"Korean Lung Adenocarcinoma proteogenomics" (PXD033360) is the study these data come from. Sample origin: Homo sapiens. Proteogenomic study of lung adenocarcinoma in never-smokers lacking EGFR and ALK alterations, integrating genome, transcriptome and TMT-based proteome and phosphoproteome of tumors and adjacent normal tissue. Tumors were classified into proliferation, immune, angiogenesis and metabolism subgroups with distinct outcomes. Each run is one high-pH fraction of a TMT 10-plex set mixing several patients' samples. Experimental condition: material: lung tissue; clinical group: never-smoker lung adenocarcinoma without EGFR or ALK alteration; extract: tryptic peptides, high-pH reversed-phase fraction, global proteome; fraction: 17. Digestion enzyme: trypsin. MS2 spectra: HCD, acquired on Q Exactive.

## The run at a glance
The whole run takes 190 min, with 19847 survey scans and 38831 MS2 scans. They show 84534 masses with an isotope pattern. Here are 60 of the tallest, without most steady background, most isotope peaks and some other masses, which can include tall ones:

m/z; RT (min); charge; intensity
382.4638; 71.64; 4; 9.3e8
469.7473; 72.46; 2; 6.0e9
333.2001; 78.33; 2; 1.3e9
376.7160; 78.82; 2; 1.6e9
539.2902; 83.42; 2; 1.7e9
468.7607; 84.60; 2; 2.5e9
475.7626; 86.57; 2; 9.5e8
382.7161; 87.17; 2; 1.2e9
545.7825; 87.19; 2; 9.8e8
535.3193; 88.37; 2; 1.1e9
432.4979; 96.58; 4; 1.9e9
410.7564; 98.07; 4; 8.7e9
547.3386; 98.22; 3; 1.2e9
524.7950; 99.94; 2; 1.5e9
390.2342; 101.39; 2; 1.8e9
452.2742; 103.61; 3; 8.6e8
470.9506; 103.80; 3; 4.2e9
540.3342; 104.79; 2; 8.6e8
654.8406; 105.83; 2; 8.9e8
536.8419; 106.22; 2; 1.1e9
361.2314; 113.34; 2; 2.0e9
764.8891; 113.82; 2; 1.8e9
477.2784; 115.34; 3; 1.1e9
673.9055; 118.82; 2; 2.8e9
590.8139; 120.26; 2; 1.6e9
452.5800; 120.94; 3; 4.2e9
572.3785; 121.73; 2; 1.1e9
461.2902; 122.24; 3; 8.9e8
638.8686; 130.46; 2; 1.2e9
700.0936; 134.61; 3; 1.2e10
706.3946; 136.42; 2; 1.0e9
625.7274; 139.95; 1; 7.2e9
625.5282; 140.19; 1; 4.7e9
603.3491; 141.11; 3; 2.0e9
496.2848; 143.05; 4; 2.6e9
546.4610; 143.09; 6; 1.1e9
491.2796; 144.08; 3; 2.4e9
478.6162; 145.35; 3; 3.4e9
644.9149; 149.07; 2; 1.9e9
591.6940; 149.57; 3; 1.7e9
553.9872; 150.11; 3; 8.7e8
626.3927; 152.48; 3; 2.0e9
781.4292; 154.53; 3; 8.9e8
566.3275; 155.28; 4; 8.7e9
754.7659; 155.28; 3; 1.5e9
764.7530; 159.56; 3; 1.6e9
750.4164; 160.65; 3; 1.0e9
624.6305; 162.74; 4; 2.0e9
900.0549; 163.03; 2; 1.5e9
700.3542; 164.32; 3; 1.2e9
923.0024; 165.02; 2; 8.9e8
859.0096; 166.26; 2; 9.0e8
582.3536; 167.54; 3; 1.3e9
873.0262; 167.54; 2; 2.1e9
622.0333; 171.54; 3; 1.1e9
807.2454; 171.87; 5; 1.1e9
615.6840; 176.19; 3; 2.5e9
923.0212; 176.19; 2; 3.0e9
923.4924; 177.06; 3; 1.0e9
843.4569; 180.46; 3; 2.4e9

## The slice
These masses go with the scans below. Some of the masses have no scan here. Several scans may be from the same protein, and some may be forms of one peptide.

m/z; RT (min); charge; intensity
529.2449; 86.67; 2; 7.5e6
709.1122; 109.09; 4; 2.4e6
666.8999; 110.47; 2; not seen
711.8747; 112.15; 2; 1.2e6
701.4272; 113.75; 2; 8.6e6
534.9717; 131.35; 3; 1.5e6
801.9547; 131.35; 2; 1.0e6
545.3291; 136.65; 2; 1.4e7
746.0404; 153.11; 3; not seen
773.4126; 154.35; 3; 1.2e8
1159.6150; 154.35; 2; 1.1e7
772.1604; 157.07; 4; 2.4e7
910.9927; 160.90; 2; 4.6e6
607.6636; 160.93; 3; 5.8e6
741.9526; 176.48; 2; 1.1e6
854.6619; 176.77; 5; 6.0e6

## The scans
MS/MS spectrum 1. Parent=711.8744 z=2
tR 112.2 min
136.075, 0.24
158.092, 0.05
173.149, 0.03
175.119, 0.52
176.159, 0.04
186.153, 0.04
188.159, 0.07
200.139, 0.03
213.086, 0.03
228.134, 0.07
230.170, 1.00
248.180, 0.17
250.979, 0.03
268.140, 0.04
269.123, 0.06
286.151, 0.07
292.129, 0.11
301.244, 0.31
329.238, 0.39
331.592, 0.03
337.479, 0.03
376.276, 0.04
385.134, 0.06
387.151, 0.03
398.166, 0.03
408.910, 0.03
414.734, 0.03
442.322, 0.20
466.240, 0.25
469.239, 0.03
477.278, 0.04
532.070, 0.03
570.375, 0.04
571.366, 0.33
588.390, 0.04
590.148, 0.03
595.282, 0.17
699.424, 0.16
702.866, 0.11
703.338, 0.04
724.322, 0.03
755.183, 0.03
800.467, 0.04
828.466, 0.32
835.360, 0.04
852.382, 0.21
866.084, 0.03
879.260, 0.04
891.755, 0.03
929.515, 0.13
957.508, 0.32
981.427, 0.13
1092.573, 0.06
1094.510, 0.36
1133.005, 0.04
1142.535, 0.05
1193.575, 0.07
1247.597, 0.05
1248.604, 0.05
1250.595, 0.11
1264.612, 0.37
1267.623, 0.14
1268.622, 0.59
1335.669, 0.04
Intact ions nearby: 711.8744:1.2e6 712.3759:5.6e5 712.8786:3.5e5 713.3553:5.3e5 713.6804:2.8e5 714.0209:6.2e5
Ion assignments:
| m/z | ion |
|---|---|
| 136.075 | Y immonium |
| 158.092 | y1-NH3 |
| 175.119 | y1 |
| 230.170 | whole tag |
| 286.151 | y2-NH3 |
| 292.129 | int YQ |
| 301.244 | a1 |
| 329.238 | b1 |
| 387.151 | int EQE |
| 442.322 | b2 |
| 466.240 | y3 |
| 571.366 | b3 |
| 595.282 | y4 |
| 699.424 | b4 |
| 702.866 | prec-H2O++ |
| 724.322 | y5 |
| 800.467 | a5 |
| 828.466 | b5 |
| 835.360 | y6-NH3 |
| 852.382 | y6 |
| 929.515 | a6 |
| 957.508 | b6 |
| 981.427 | y7 |
| 1094.510 | y8 |
Candidate peptides:
1. (tmt)-VLEQEEYQR, very high
Source protein: Myosin-14 (MYH14, Q7Z406)

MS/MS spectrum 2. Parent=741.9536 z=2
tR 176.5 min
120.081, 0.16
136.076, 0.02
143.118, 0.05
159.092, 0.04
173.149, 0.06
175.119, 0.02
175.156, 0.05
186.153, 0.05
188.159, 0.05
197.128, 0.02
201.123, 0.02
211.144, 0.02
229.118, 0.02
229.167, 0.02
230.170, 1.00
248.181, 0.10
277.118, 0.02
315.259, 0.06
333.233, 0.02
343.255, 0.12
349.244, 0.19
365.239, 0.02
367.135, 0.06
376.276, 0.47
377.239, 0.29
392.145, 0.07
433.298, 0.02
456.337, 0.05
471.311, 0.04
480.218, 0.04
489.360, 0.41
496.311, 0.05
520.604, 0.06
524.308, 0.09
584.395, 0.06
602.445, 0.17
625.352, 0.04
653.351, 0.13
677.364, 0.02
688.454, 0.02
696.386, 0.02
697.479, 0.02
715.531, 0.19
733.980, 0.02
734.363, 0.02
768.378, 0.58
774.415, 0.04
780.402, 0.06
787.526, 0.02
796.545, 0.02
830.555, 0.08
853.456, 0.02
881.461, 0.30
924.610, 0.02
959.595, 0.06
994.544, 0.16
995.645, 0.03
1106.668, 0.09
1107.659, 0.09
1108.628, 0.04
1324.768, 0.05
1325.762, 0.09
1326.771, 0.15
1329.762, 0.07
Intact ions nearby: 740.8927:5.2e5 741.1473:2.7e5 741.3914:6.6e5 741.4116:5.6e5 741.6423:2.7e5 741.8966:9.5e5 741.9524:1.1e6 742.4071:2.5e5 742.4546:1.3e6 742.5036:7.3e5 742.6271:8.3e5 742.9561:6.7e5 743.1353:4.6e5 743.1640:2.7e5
Ion assignments:
| m/z | ion |
|---|---|
| 120.081 | F immonium |
| 201.123 | int DL-CO |
| 229.118 | int DL |
| 230.170 | whole tag |
| 277.118 | int FE |
| 349.244 | a1 |
| 376.276 | y1 |
| 377.239 | b1 |
| 392.145 | int FED |
| 489.360 | y2 |
| 496.311 | a2 |
| 524.308 | b2 |
| 602.445 | y3 |
| 625.352 | a3 |
| 653.351 | b3 |
| 715.531 | y4 |
| 768.378 | b4 |
| 830.555 | y5 |
| 881.461 | b5 |
| 959.595 | y6 |
| 994.544 | b6 |
| 1106.668 | y7 |
Candidate peptides:
1. (tmt)-FFEDLILK(tmt), very high
Source protein: ATPase family AAA domain-containing protein 2 (ATAD2, Q6PL18)

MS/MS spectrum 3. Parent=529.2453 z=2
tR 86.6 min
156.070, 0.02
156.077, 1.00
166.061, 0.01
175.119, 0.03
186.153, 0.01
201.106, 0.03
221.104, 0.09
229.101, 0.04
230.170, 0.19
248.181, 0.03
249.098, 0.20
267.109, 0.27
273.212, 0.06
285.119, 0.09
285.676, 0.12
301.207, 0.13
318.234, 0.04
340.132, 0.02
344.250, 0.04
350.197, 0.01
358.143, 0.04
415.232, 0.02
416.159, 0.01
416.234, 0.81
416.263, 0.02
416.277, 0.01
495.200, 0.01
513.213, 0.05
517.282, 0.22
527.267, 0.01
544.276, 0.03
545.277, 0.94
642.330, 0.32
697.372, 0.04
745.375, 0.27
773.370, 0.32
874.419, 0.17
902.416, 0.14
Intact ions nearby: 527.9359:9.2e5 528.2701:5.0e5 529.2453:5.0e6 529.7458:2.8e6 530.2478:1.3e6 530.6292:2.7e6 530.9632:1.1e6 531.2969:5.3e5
Ion assignments:
| m/z | ion |
|---|---|
| 156.077 | y1 |
| 201.106 | int PM-CO |
| 229.101 | int PM |
| 230.170 | whole tag |
| 267.109 | y2-H2O |
| 273.212 | a1 |
| 285.119 | y2 |
| 301.207 | b1 |
| 340.132 | int EPM-H2O |
| 358.143 | int EPM |
| 416.159 | y3 |
| 416.234 | b2 |
| 495.200 | y4-H2O |
| 513.213 | y4 |
| 517.282 | a3 |
| 527.267 | b3-H2O |
| 545.277 | b3 |
| 642.330 | b4 |
| 745.375 | a5 |
| 773.370 | b5 |
| 874.419 | a6 |
| 902.416 | b6 |
Candidate peptides:
1. (tmt)-ADEPMEH, very high
Source protein: Proteasome subunit alpha type-1 (PSMA1, P25786)

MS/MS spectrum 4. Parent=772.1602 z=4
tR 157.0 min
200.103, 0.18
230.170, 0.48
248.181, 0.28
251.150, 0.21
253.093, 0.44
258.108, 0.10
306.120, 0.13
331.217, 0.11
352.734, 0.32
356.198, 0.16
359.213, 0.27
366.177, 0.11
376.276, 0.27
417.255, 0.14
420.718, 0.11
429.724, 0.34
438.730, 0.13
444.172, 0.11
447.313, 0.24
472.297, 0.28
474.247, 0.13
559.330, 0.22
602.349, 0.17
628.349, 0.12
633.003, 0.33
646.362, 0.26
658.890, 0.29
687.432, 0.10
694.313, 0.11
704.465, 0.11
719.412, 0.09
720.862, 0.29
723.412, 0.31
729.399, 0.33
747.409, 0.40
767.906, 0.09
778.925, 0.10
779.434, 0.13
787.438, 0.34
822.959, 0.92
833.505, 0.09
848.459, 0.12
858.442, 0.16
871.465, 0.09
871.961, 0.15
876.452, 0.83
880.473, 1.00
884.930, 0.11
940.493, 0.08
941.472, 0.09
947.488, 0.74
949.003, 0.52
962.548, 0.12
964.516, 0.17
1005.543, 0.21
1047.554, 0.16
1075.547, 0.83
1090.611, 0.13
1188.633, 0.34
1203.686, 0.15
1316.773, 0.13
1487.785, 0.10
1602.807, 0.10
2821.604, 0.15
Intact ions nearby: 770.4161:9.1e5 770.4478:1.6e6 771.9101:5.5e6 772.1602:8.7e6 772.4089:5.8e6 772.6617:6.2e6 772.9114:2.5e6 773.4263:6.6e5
Ion assignments:
| m/z | ion |
|---|---|
| 200.103 | int AQ |
| 230.170 | whole tag |
| 251.150 | int LH |
| 253.093 | int HD |
| 258.108 | int QE |
| 331.217 | a1 |
| 352.734 | y4++ |
| 359.213 | b1 |
| 366.177 | int LHD |
| 376.276 | y1 |
| 417.255 | y5++ |
| 444.172 | int DAQE |
| 447.313 | y2 |
| 472.297 | b2 |
| 559.330 | b3 |
| 602.349 | y8++ |
| 628.349 | b4-H2O |
| 633.003 | y14+++ |
| 646.362 | b4 |
| 658.890 | y9++ |
| 687.432 | y4-NH3 |
| 704.465 | y4 |
| 719.412 | a5 |
| 720.862 | b11++ |
| 723.412 | y10++ |
| 729.399 | b5-H2O |
| 747.409 | b5 |
| 778.925 | y11-NH3++ |
| 787.438 | y11++ |
| 822.959 | y12++ |
| 833.505 | y5 |
| 848.459 | a6 |
| 858.442 | b6-H2O |
| 871.465 | y13-H2O++ |
| 871.961 | y13-NH3++ |
| 876.452 | b6 |
| 880.473 | y13++ |
| 884.930 | b14++ |
| 940.493 | y14-NH3++ |
| 941.472 | b15++ |
| 947.488 | b7 |
| 949.003 | y14++ |
| 962.548 | y6 |
| 1005.543 | y15++ |
| 1047.554 | a8 |
| 1075.547 | b8 |
| 1090.611 | y7 |
| 1188.633 | b9 |
| 1203.686 | y8 |
| 1316.773 | y9 |
Candidate peptides:
1. (tmt)-ELSSTEAQLHDAQELLQEETRAK(tmt) with an M+1 precursor, very high
Source protein: Myosin-14 (MYH14, Q7Z406)

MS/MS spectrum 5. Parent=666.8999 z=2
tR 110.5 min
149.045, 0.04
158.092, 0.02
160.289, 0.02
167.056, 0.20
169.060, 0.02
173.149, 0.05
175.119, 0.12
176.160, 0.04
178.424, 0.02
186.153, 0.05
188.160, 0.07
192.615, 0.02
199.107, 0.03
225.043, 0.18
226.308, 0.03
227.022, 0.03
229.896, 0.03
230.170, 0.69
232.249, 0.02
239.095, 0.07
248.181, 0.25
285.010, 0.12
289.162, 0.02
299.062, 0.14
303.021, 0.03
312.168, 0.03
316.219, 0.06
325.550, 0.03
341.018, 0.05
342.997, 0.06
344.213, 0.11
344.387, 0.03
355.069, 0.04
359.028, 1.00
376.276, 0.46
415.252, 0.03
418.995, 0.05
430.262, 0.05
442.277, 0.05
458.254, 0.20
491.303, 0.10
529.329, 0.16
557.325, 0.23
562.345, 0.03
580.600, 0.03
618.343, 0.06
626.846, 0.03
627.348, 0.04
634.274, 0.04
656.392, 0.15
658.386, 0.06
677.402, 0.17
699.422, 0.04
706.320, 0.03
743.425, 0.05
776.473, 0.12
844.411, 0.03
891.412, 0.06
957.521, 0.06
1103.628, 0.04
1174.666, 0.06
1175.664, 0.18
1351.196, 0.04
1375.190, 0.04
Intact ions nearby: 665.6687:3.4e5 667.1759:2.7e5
Ion assignments:
| m/z | ion |
|---|---|
| 230.170 | whole tag |
| 316.219 | a1 |
| 344.213 | b1 |
| 376.276 | y1 |
| 430.262 | a2 |
| 458.254 | b2 |
| 491.303 | y2 |
| 529.329 | a3 |
| 557.325 | b3 |
| 656.392 | b4 |
| 658.386 | prec-NH3++ |
| 677.402 | y4 |
| 743.425 | b5 |
| 776.473 | y5 |
| 957.521 | b7 |
Candidate peptides:
1. (tmt)-NNVVSVN(deam)K(tmt), very high
Source protein: Transforming growth factor-beta-induced protein ig-h3 (TGFBI, Q15582)

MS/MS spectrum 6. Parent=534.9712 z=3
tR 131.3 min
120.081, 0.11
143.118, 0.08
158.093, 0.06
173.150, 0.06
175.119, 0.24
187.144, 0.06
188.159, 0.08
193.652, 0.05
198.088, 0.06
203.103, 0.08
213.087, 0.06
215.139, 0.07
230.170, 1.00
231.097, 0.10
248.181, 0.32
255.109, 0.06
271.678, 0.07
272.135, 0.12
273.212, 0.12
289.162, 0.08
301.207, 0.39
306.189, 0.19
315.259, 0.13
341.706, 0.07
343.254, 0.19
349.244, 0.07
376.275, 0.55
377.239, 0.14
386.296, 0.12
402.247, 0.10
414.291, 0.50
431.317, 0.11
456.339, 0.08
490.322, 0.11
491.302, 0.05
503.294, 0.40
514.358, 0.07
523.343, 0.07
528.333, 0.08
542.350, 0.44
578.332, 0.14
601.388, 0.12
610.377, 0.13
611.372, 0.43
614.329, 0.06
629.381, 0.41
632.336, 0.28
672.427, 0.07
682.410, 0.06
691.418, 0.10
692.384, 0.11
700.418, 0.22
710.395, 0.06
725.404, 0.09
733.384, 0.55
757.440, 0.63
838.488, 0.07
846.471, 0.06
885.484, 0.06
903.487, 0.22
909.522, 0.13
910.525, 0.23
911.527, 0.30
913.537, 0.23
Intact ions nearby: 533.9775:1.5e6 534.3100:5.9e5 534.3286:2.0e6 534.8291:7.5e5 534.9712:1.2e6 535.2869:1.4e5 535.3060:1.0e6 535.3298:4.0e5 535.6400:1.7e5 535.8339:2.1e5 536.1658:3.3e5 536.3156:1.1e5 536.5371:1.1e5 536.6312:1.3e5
Ion assignments:
| m/z | ion |
|---|---|
| 158.093 | y1-NH3 |
| 175.119 | y1 |
| 187.144 | int LT-CO |
| 203.103 | int TE-CO |
| 213.087 | int TE-H2O |
| 215.139 | int LT |
| 230.170 | whole tag |
| 231.097 | int TE |
| 272.135 | y2-NH3 |
| 273.212 | a1 |
| 289.162 | y2 |
| 301.207 | b1 |
| 386.296 | a2 |
| 402.247 | y3 |
| 414.291 | b2 |
| 503.294 | y4 |
| 514.358 | a3 |
| 542.350 | b3 |
| 601.388 | a4 |
| 611.372 | b4-H2O |
| 614.329 | y5-H2O |
| 629.381 | b4 |
| 632.336 | y5 |
| 672.427 | a5 |
| 682.410 | b5-H2O |
| 700.418 | b5 |
| 733.384 | y6 |
| 757.440 | b6 |
| 846.471 | y7 |
| 885.484 | y8-H2O |
| 903.487 | y8 |
Candidate peptides:
1. (tmt)-AIQSAGLTETLNR, very high
Source protein: Transforming growth factor-beta-induced protein ig-h3 (TGFBI, Q15582)

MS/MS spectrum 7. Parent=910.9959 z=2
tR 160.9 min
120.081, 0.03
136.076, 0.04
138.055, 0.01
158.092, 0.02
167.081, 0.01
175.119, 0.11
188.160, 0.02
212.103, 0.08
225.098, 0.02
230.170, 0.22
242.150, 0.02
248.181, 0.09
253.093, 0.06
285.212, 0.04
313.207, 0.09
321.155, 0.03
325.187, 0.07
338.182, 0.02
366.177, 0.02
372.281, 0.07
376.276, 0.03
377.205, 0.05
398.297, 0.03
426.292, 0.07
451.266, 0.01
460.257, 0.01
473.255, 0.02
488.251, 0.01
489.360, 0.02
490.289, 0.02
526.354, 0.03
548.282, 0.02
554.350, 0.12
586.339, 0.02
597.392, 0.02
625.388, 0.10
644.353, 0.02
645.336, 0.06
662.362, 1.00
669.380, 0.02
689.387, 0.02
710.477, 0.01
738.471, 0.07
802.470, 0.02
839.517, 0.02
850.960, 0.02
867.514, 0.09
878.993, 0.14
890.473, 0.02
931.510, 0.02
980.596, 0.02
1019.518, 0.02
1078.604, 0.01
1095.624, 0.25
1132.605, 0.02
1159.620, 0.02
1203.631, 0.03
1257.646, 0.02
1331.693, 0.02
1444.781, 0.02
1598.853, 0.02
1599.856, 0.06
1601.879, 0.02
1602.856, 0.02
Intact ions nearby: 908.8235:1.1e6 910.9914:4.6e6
Ion assignments:
| m/z | ion |
|---|---|
| 136.076 | Y immonium |
| 158.092 | y1-NH3 |
| 175.119 | y1 |
| 212.103 | int PN |
| 230.170 | whole tag |
| 242.150 | int IQ |
| 321.155 | y2-NH3 |
| 325.187 | int PNL |
| 338.182 | y2 |
| 377.205 | b1 |
| 426.292 | b2-CH4SO |
| 451.266 | y3 |
| 488.251 | int PNLY |
| 490.289 | b2 |
| 548.282 | y4-NH3 |
| 554.350 | b3-CH4SO |
| 625.388 | b4-CH4SO |
| 645.336 | y5-NH3 |
| 662.362 | y5 |
| 689.387 | b4 |
| 738.471 | b5-CH4SO |
| 802.470 | b5 |
| 867.514 | b6-CH4SO |
| 878.993 | prec-CH4SO++ |
| 890.473 | y7 |
| 931.510 | b6 |
| 980.596 | b7-CH4SO |
| 1019.518 | y8 |
| 1095.624 | b8-CH4SO |
| 1132.605 | y9 |
| 1159.620 | b8 |
| 1203.631 | y10 |
| 1331.693 | y11 |
| 1444.781 | y12 |
Candidate peptides:
1. (tmt)-M(ox)IQALELDPNLYR, very high
Source protein: Myosin-14 (MYH14, Q7Z406)

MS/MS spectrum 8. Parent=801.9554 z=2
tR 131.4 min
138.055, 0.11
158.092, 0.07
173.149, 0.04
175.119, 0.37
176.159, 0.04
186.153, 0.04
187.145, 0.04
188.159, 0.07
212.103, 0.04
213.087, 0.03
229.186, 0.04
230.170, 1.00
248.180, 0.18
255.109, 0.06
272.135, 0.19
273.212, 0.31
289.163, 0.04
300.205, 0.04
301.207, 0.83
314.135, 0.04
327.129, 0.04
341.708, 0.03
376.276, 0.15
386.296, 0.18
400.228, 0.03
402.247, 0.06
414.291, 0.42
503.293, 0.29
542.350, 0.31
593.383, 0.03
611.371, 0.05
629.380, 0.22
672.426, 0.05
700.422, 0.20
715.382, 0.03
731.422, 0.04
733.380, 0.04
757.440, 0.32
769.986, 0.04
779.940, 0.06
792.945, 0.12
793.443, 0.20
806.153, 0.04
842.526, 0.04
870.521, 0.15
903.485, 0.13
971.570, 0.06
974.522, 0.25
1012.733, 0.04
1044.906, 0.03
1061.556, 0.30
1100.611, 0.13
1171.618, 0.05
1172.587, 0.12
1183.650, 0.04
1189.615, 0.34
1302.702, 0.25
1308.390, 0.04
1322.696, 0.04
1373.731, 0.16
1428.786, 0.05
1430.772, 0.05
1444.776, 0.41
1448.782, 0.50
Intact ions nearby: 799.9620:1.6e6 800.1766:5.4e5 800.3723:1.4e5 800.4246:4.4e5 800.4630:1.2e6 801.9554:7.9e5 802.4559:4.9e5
The same neutral mass as scan 6, in a different charge state and at about the same time. Recurring here: scan 6's b5, b6, y1, y2, y3, y4, y6 and y8.
Ion assignments:
| m/z | ion |
|---|---|
| 158.092 | y1-NH3 |
| 175.119 | y1 |
| 230.170 | whole tag |
| 272.135 | y2-NH3 |
| 273.212 | a1 |
| 289.163 | y2 |
| 301.207 | b1 |
| 386.296 | a2 |
| 402.247 | y3 |
| 414.291 | b2 |
| 503.293 | y4 |
| 542.350 | b3 |
| 611.371 | b4-H2O |
| 629.380 | b4 |
| 672.426 | a5 |
| 700.422 | b5 |
| 733.380 | y6 |
| 757.440 | b6 |
| 792.945 | prec-H2O++ |
| 793.443 | prec-NH3++ |
| 842.526 | a7 |
| 870.521 | b7 |
| 903.485 | y8 |
| 971.570 | b8 |
| 974.522 | y9 |
| 1061.556 | y10 |
| 1100.611 | b9 |
| 1171.618 | y11-H2O |
| 1172.587 | y11-NH3 |
| 1183.650 | b10-H2O |
| 1189.615 | y11 |
| 1302.702 | y12 |
| 1428.786 | b12 |
Candidate peptides:
1. (tmt)-AIQSAGLTETLNR, very high
Source protein: Transforming growth factor-beta-induced protein ig-h3 (TGFBI, Q15582)

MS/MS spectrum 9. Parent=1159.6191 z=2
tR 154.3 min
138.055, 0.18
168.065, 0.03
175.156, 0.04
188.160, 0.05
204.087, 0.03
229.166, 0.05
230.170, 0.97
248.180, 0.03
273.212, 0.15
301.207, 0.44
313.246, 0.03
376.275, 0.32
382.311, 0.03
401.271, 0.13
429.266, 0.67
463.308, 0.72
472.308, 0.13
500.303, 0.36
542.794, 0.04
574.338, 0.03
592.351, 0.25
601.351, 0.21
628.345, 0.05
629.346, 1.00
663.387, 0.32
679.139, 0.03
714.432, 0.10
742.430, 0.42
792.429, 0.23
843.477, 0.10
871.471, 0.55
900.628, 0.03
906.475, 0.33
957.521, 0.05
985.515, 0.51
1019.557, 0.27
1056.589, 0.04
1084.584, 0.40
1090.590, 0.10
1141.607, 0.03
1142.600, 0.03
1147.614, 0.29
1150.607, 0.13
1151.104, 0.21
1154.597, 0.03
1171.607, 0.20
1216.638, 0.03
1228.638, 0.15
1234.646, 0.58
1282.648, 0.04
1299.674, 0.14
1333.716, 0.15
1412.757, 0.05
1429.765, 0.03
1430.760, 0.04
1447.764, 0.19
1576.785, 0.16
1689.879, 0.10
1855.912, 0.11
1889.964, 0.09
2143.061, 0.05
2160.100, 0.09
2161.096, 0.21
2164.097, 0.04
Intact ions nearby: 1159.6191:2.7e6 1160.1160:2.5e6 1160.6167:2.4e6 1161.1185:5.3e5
Ion assignments:
| m/z | ion |
|---|---|
| 230.170 | whole tag |
| 273.212 | a1 |
| 301.207 | b1 |
| 376.275 | y1 |
| 401.271 | a2 |
| 429.266 | b2 |
| 463.308 | y2 |
| 472.308 | a3 |
| 500.303 | b3 |
| 574.338 | y3-H2O |
| 592.351 | y3 |
| 601.351 | a4 |
| 629.346 | b4 |
| 663.387 | y4 |
| 714.432 | a5 |
| 742.430 | b5 |
| 792.429 | y5 |
| 843.477 | a6 |
| 871.471 | b6 |
| 906.475 | y6 |
| 957.521 | a7 |
| 985.515 | b7 |
| 1019.557 | y7 |
| 1056.589 | a8 |
| 1084.584 | b8 |
| 1090.590 | y8 |
| 1147.614 | y9 |
| 1150.607 | prec-H2O++ |
| 1151.104 | prec-NH3++ |
| 1154.597 | b9-NH3 |
| 1171.607 | b9 |
| 1216.638 | y10-H2O |
| 1228.638 | b10 |
| 1234.646 | y10 |
| 1282.648 | b11-NH3 |
| 1299.674 | b11 |
| 1333.716 | y11 |
| 1412.757 | b12 |
| 1447.764 | y12 |
| 1689.879 | y14 |
| 1855.912 | b16 |
| 1889.964 | y16 |
Candidate peptides:
1. (tmt)-AQAELENVSGALNEAESK(tmt), very high
Source protein: Myosin-14 (MYH14, Q7Z406)

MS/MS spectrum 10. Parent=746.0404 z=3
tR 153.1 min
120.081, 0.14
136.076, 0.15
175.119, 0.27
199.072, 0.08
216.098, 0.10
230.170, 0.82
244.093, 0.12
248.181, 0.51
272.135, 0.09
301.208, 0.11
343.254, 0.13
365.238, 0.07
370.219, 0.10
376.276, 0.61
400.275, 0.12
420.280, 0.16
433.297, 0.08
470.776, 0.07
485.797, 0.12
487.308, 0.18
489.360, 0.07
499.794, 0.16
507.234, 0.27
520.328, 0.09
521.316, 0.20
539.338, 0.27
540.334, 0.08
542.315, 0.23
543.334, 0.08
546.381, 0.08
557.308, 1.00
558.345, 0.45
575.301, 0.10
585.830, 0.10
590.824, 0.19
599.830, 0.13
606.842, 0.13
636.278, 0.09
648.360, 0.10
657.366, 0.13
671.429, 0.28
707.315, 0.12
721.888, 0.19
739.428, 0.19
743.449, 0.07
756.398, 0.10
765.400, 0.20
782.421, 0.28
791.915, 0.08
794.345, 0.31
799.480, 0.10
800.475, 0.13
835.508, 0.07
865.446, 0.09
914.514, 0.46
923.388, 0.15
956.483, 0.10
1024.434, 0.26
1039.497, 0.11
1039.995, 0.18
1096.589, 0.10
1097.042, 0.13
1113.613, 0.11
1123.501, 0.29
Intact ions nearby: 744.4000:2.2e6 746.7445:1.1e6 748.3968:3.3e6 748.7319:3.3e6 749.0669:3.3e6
Ion assignments:
| m/z | ion |
|---|---|
| 175.119 | y1 |
| 230.170 | whole tag |
| 272.135 | y2-NH3 |
| 343.254 | b1 |
| 370.219 | b4-NH3++ |
| 499.794 | b6++ |
| 507.234 | y4 |
| 557.308 | b7++ |
| 606.842 | b8++ |
| 636.278 | y5 |
| 648.360 | b9-H2O++ |
| 657.366 | b9++ |
| 707.315 | y6 |
| 721.888 | b10++ |
| 739.428 | b4-NH3 |
| 756.398 | b11-H2O++ |
| 765.400 | b11++ |
| 791.915 | b12-H2O++ |
| 794.345 | y7 |
| 865.446 | b13++ |
| 923.388 | y8 |
| 1024.434 | y9 |
| 1096.589 | b7-NH3 |
| 1113.613 | b7 |
| 1123.501 | y10 |
Candidate peptides:
1. (tmt)-LQRELEDVTESAESMNR, very high
Source protein: Myosin-14 (MYH14, Q7Z406)

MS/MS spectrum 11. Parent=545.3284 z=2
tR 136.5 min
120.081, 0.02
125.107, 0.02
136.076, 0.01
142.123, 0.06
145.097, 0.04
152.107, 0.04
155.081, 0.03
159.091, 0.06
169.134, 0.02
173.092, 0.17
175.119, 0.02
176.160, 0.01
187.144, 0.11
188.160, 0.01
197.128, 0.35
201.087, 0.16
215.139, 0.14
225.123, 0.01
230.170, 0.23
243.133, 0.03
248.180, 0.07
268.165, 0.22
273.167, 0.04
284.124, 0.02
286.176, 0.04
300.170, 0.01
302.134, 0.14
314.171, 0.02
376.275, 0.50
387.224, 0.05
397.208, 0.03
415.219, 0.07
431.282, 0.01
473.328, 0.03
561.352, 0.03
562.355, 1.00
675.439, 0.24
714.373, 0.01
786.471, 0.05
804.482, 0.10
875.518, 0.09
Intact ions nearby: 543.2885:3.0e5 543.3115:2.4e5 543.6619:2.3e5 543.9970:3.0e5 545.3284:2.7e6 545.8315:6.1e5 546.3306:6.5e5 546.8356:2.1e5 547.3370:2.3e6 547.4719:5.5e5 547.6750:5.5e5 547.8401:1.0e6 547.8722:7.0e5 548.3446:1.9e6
Ion assignments:
| m/z | ion |
|---|---|
| 145.097 | int TA-CO |
| 155.081 | int TA-H2O |
| 159.091 | W immonium |
| 173.092 | int TA |
| 187.144 | a2 |
| 197.128 | b2-H2O |
| 201.087 | int AE |
| 215.139 | b2 |
| 225.123 | int EI-H2O |
| 230.170 | whole tag |
| 243.133 | int EI |
| 268.165 | b3-H2O |
| 284.124 | int TAE-H2O |
| 286.176 | b3 |
| 300.170 | int IW |
| 302.134 | int TAE |
| 314.171 | int AEI |
| 376.275 | y1 |
| 387.224 | a4 |
| 397.208 | b4-H2O |
| 415.219 | b4 |
| 562.355 | y2 |
| 675.439 | y3 |
| 786.471 | y4-H2O |
| 804.482 | y4 |
| 875.518 | y5 |
Candidate peptides:
1. LTAEIWK(tmt), very high
Source protein: Myosin-14 (MYH14, Q7Z406)

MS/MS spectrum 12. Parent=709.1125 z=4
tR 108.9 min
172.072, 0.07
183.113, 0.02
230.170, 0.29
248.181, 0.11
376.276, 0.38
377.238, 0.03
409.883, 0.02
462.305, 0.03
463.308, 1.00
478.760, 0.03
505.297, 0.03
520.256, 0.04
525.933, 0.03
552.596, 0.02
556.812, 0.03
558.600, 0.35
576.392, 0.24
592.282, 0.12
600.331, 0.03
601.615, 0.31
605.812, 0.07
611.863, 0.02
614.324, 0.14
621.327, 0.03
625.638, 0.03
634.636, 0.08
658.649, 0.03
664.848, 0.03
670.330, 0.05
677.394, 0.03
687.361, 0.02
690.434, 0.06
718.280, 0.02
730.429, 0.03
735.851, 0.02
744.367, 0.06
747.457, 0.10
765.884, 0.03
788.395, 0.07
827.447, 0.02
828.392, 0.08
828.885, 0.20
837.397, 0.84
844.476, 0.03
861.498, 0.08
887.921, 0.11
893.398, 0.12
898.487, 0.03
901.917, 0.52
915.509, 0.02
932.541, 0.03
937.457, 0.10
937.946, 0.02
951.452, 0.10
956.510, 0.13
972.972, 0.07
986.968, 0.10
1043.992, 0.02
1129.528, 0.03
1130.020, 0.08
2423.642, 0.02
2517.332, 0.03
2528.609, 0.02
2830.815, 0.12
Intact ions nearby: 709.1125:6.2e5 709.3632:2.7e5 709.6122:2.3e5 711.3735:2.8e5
Ion assignments:
| m/z | ion |
|---|---|
| 172.072 | int NG |
| 230.170 | whole tag |
| 376.276 | y1 |
| 409.883 | b8+++ |
| 463.308 | y2 |
| 478.760 | b6++ |
| 520.256 | b11+++ |
| 556.812 | b7++ |
| 558.600 | b12+++ |
| 576.392 | y3 |
| 601.615 | b13+++ |
| 605.812 | b8-NH3++ |
| 614.324 | b8++ |
| 634.636 | b14+++ |
| 664.848 | y11-H2O++ |
| 670.330 | b9-NH3++ |
| 690.434 | y4 |
| 730.429 | y5-NH3 |
| 735.851 | b10-NH3++ |
| 744.367 | b10++ |
| 747.457 | y5 |
| 828.392 | b12-H2O++ |
| 828.885 | b12-NH3++ |
| 837.397 | b12++ |
| 844.476 | y6-NH3 |
| 861.498 | y6 |
| 893.398 | b13-NH3++ |
| 901.917 | b13++ |
| 915.509 | y7-NH3 |
| 932.541 | y7 |
| 951.452 | b14++ |
| 956.510 | b6 |
| 986.968 | b15++ |
| 1043.992 | b16++ |
| 1129.528 | b18++ |
Candidate peptides:
1. (tmt)-RQAQQDRDEMADEVANGNLSK(tmt), very high
Source protein: Myosin-14 (MYH14, Q7Z406)

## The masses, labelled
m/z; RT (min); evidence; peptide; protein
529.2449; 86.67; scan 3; (tmt)-ADEPMEH; PSMA1
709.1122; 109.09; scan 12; (tmt)-RQAQQDRDEMADEVANGNLSK(tmt); MYH14
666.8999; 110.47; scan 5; (tmt)-NNVVSVN(deam)K(tmt); TGFBI
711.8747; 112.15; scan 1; (tmt)-VLEQEEYQR; MYH14
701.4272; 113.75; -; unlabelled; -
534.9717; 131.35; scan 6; (tmt)-AIQSAGLTETLNR; TGFBI
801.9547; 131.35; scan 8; (tmt)-AIQSAGLTETLNR; TGFBI
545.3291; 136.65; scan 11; LTAEIWK(tmt); MYH14
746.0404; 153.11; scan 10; (tmt)-LQRELEDVTESAESMNR; MYH14
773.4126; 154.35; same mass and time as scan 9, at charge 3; (tmt)-AQAELENVSGALNEAESK(tmt); MYH14
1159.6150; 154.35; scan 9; (tmt)-AQAELENVSGALNEAESK(tmt); MYH14
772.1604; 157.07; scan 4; (tmt)-ELSSTEAQLHDAQELLQEETRAK(tmt) with an M+1 precursor; MYH14
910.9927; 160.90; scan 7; (tmt)-M(ox)IQALELDPNLYR; MYH14
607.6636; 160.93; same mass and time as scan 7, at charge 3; (tmt)-M(ox)IQALELDPNLYR; MYH14
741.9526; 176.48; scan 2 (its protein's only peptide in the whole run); (tmt)-FFEDLILK(tmt); ATAD2 (rests on one peptide)
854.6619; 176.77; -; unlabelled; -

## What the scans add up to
- Scans 1, 4, 7, 9, 10, 11 and 12: 7 peptides of Myosin-14 (MYH14, Q7Z406). These scans cover residues 512-520, 633-639, 767-779, 1302-1319, 1326-1348, 1721-1741 and 1920-1936 of its 1995 residues.
- Scans 5, 6 and 8: 2 peptides of Transforming growth factor-beta-induced protein ig-h3 (TGFBI, Q15582). These scans cover residues 521-533 and 603-610 of its 683 residues.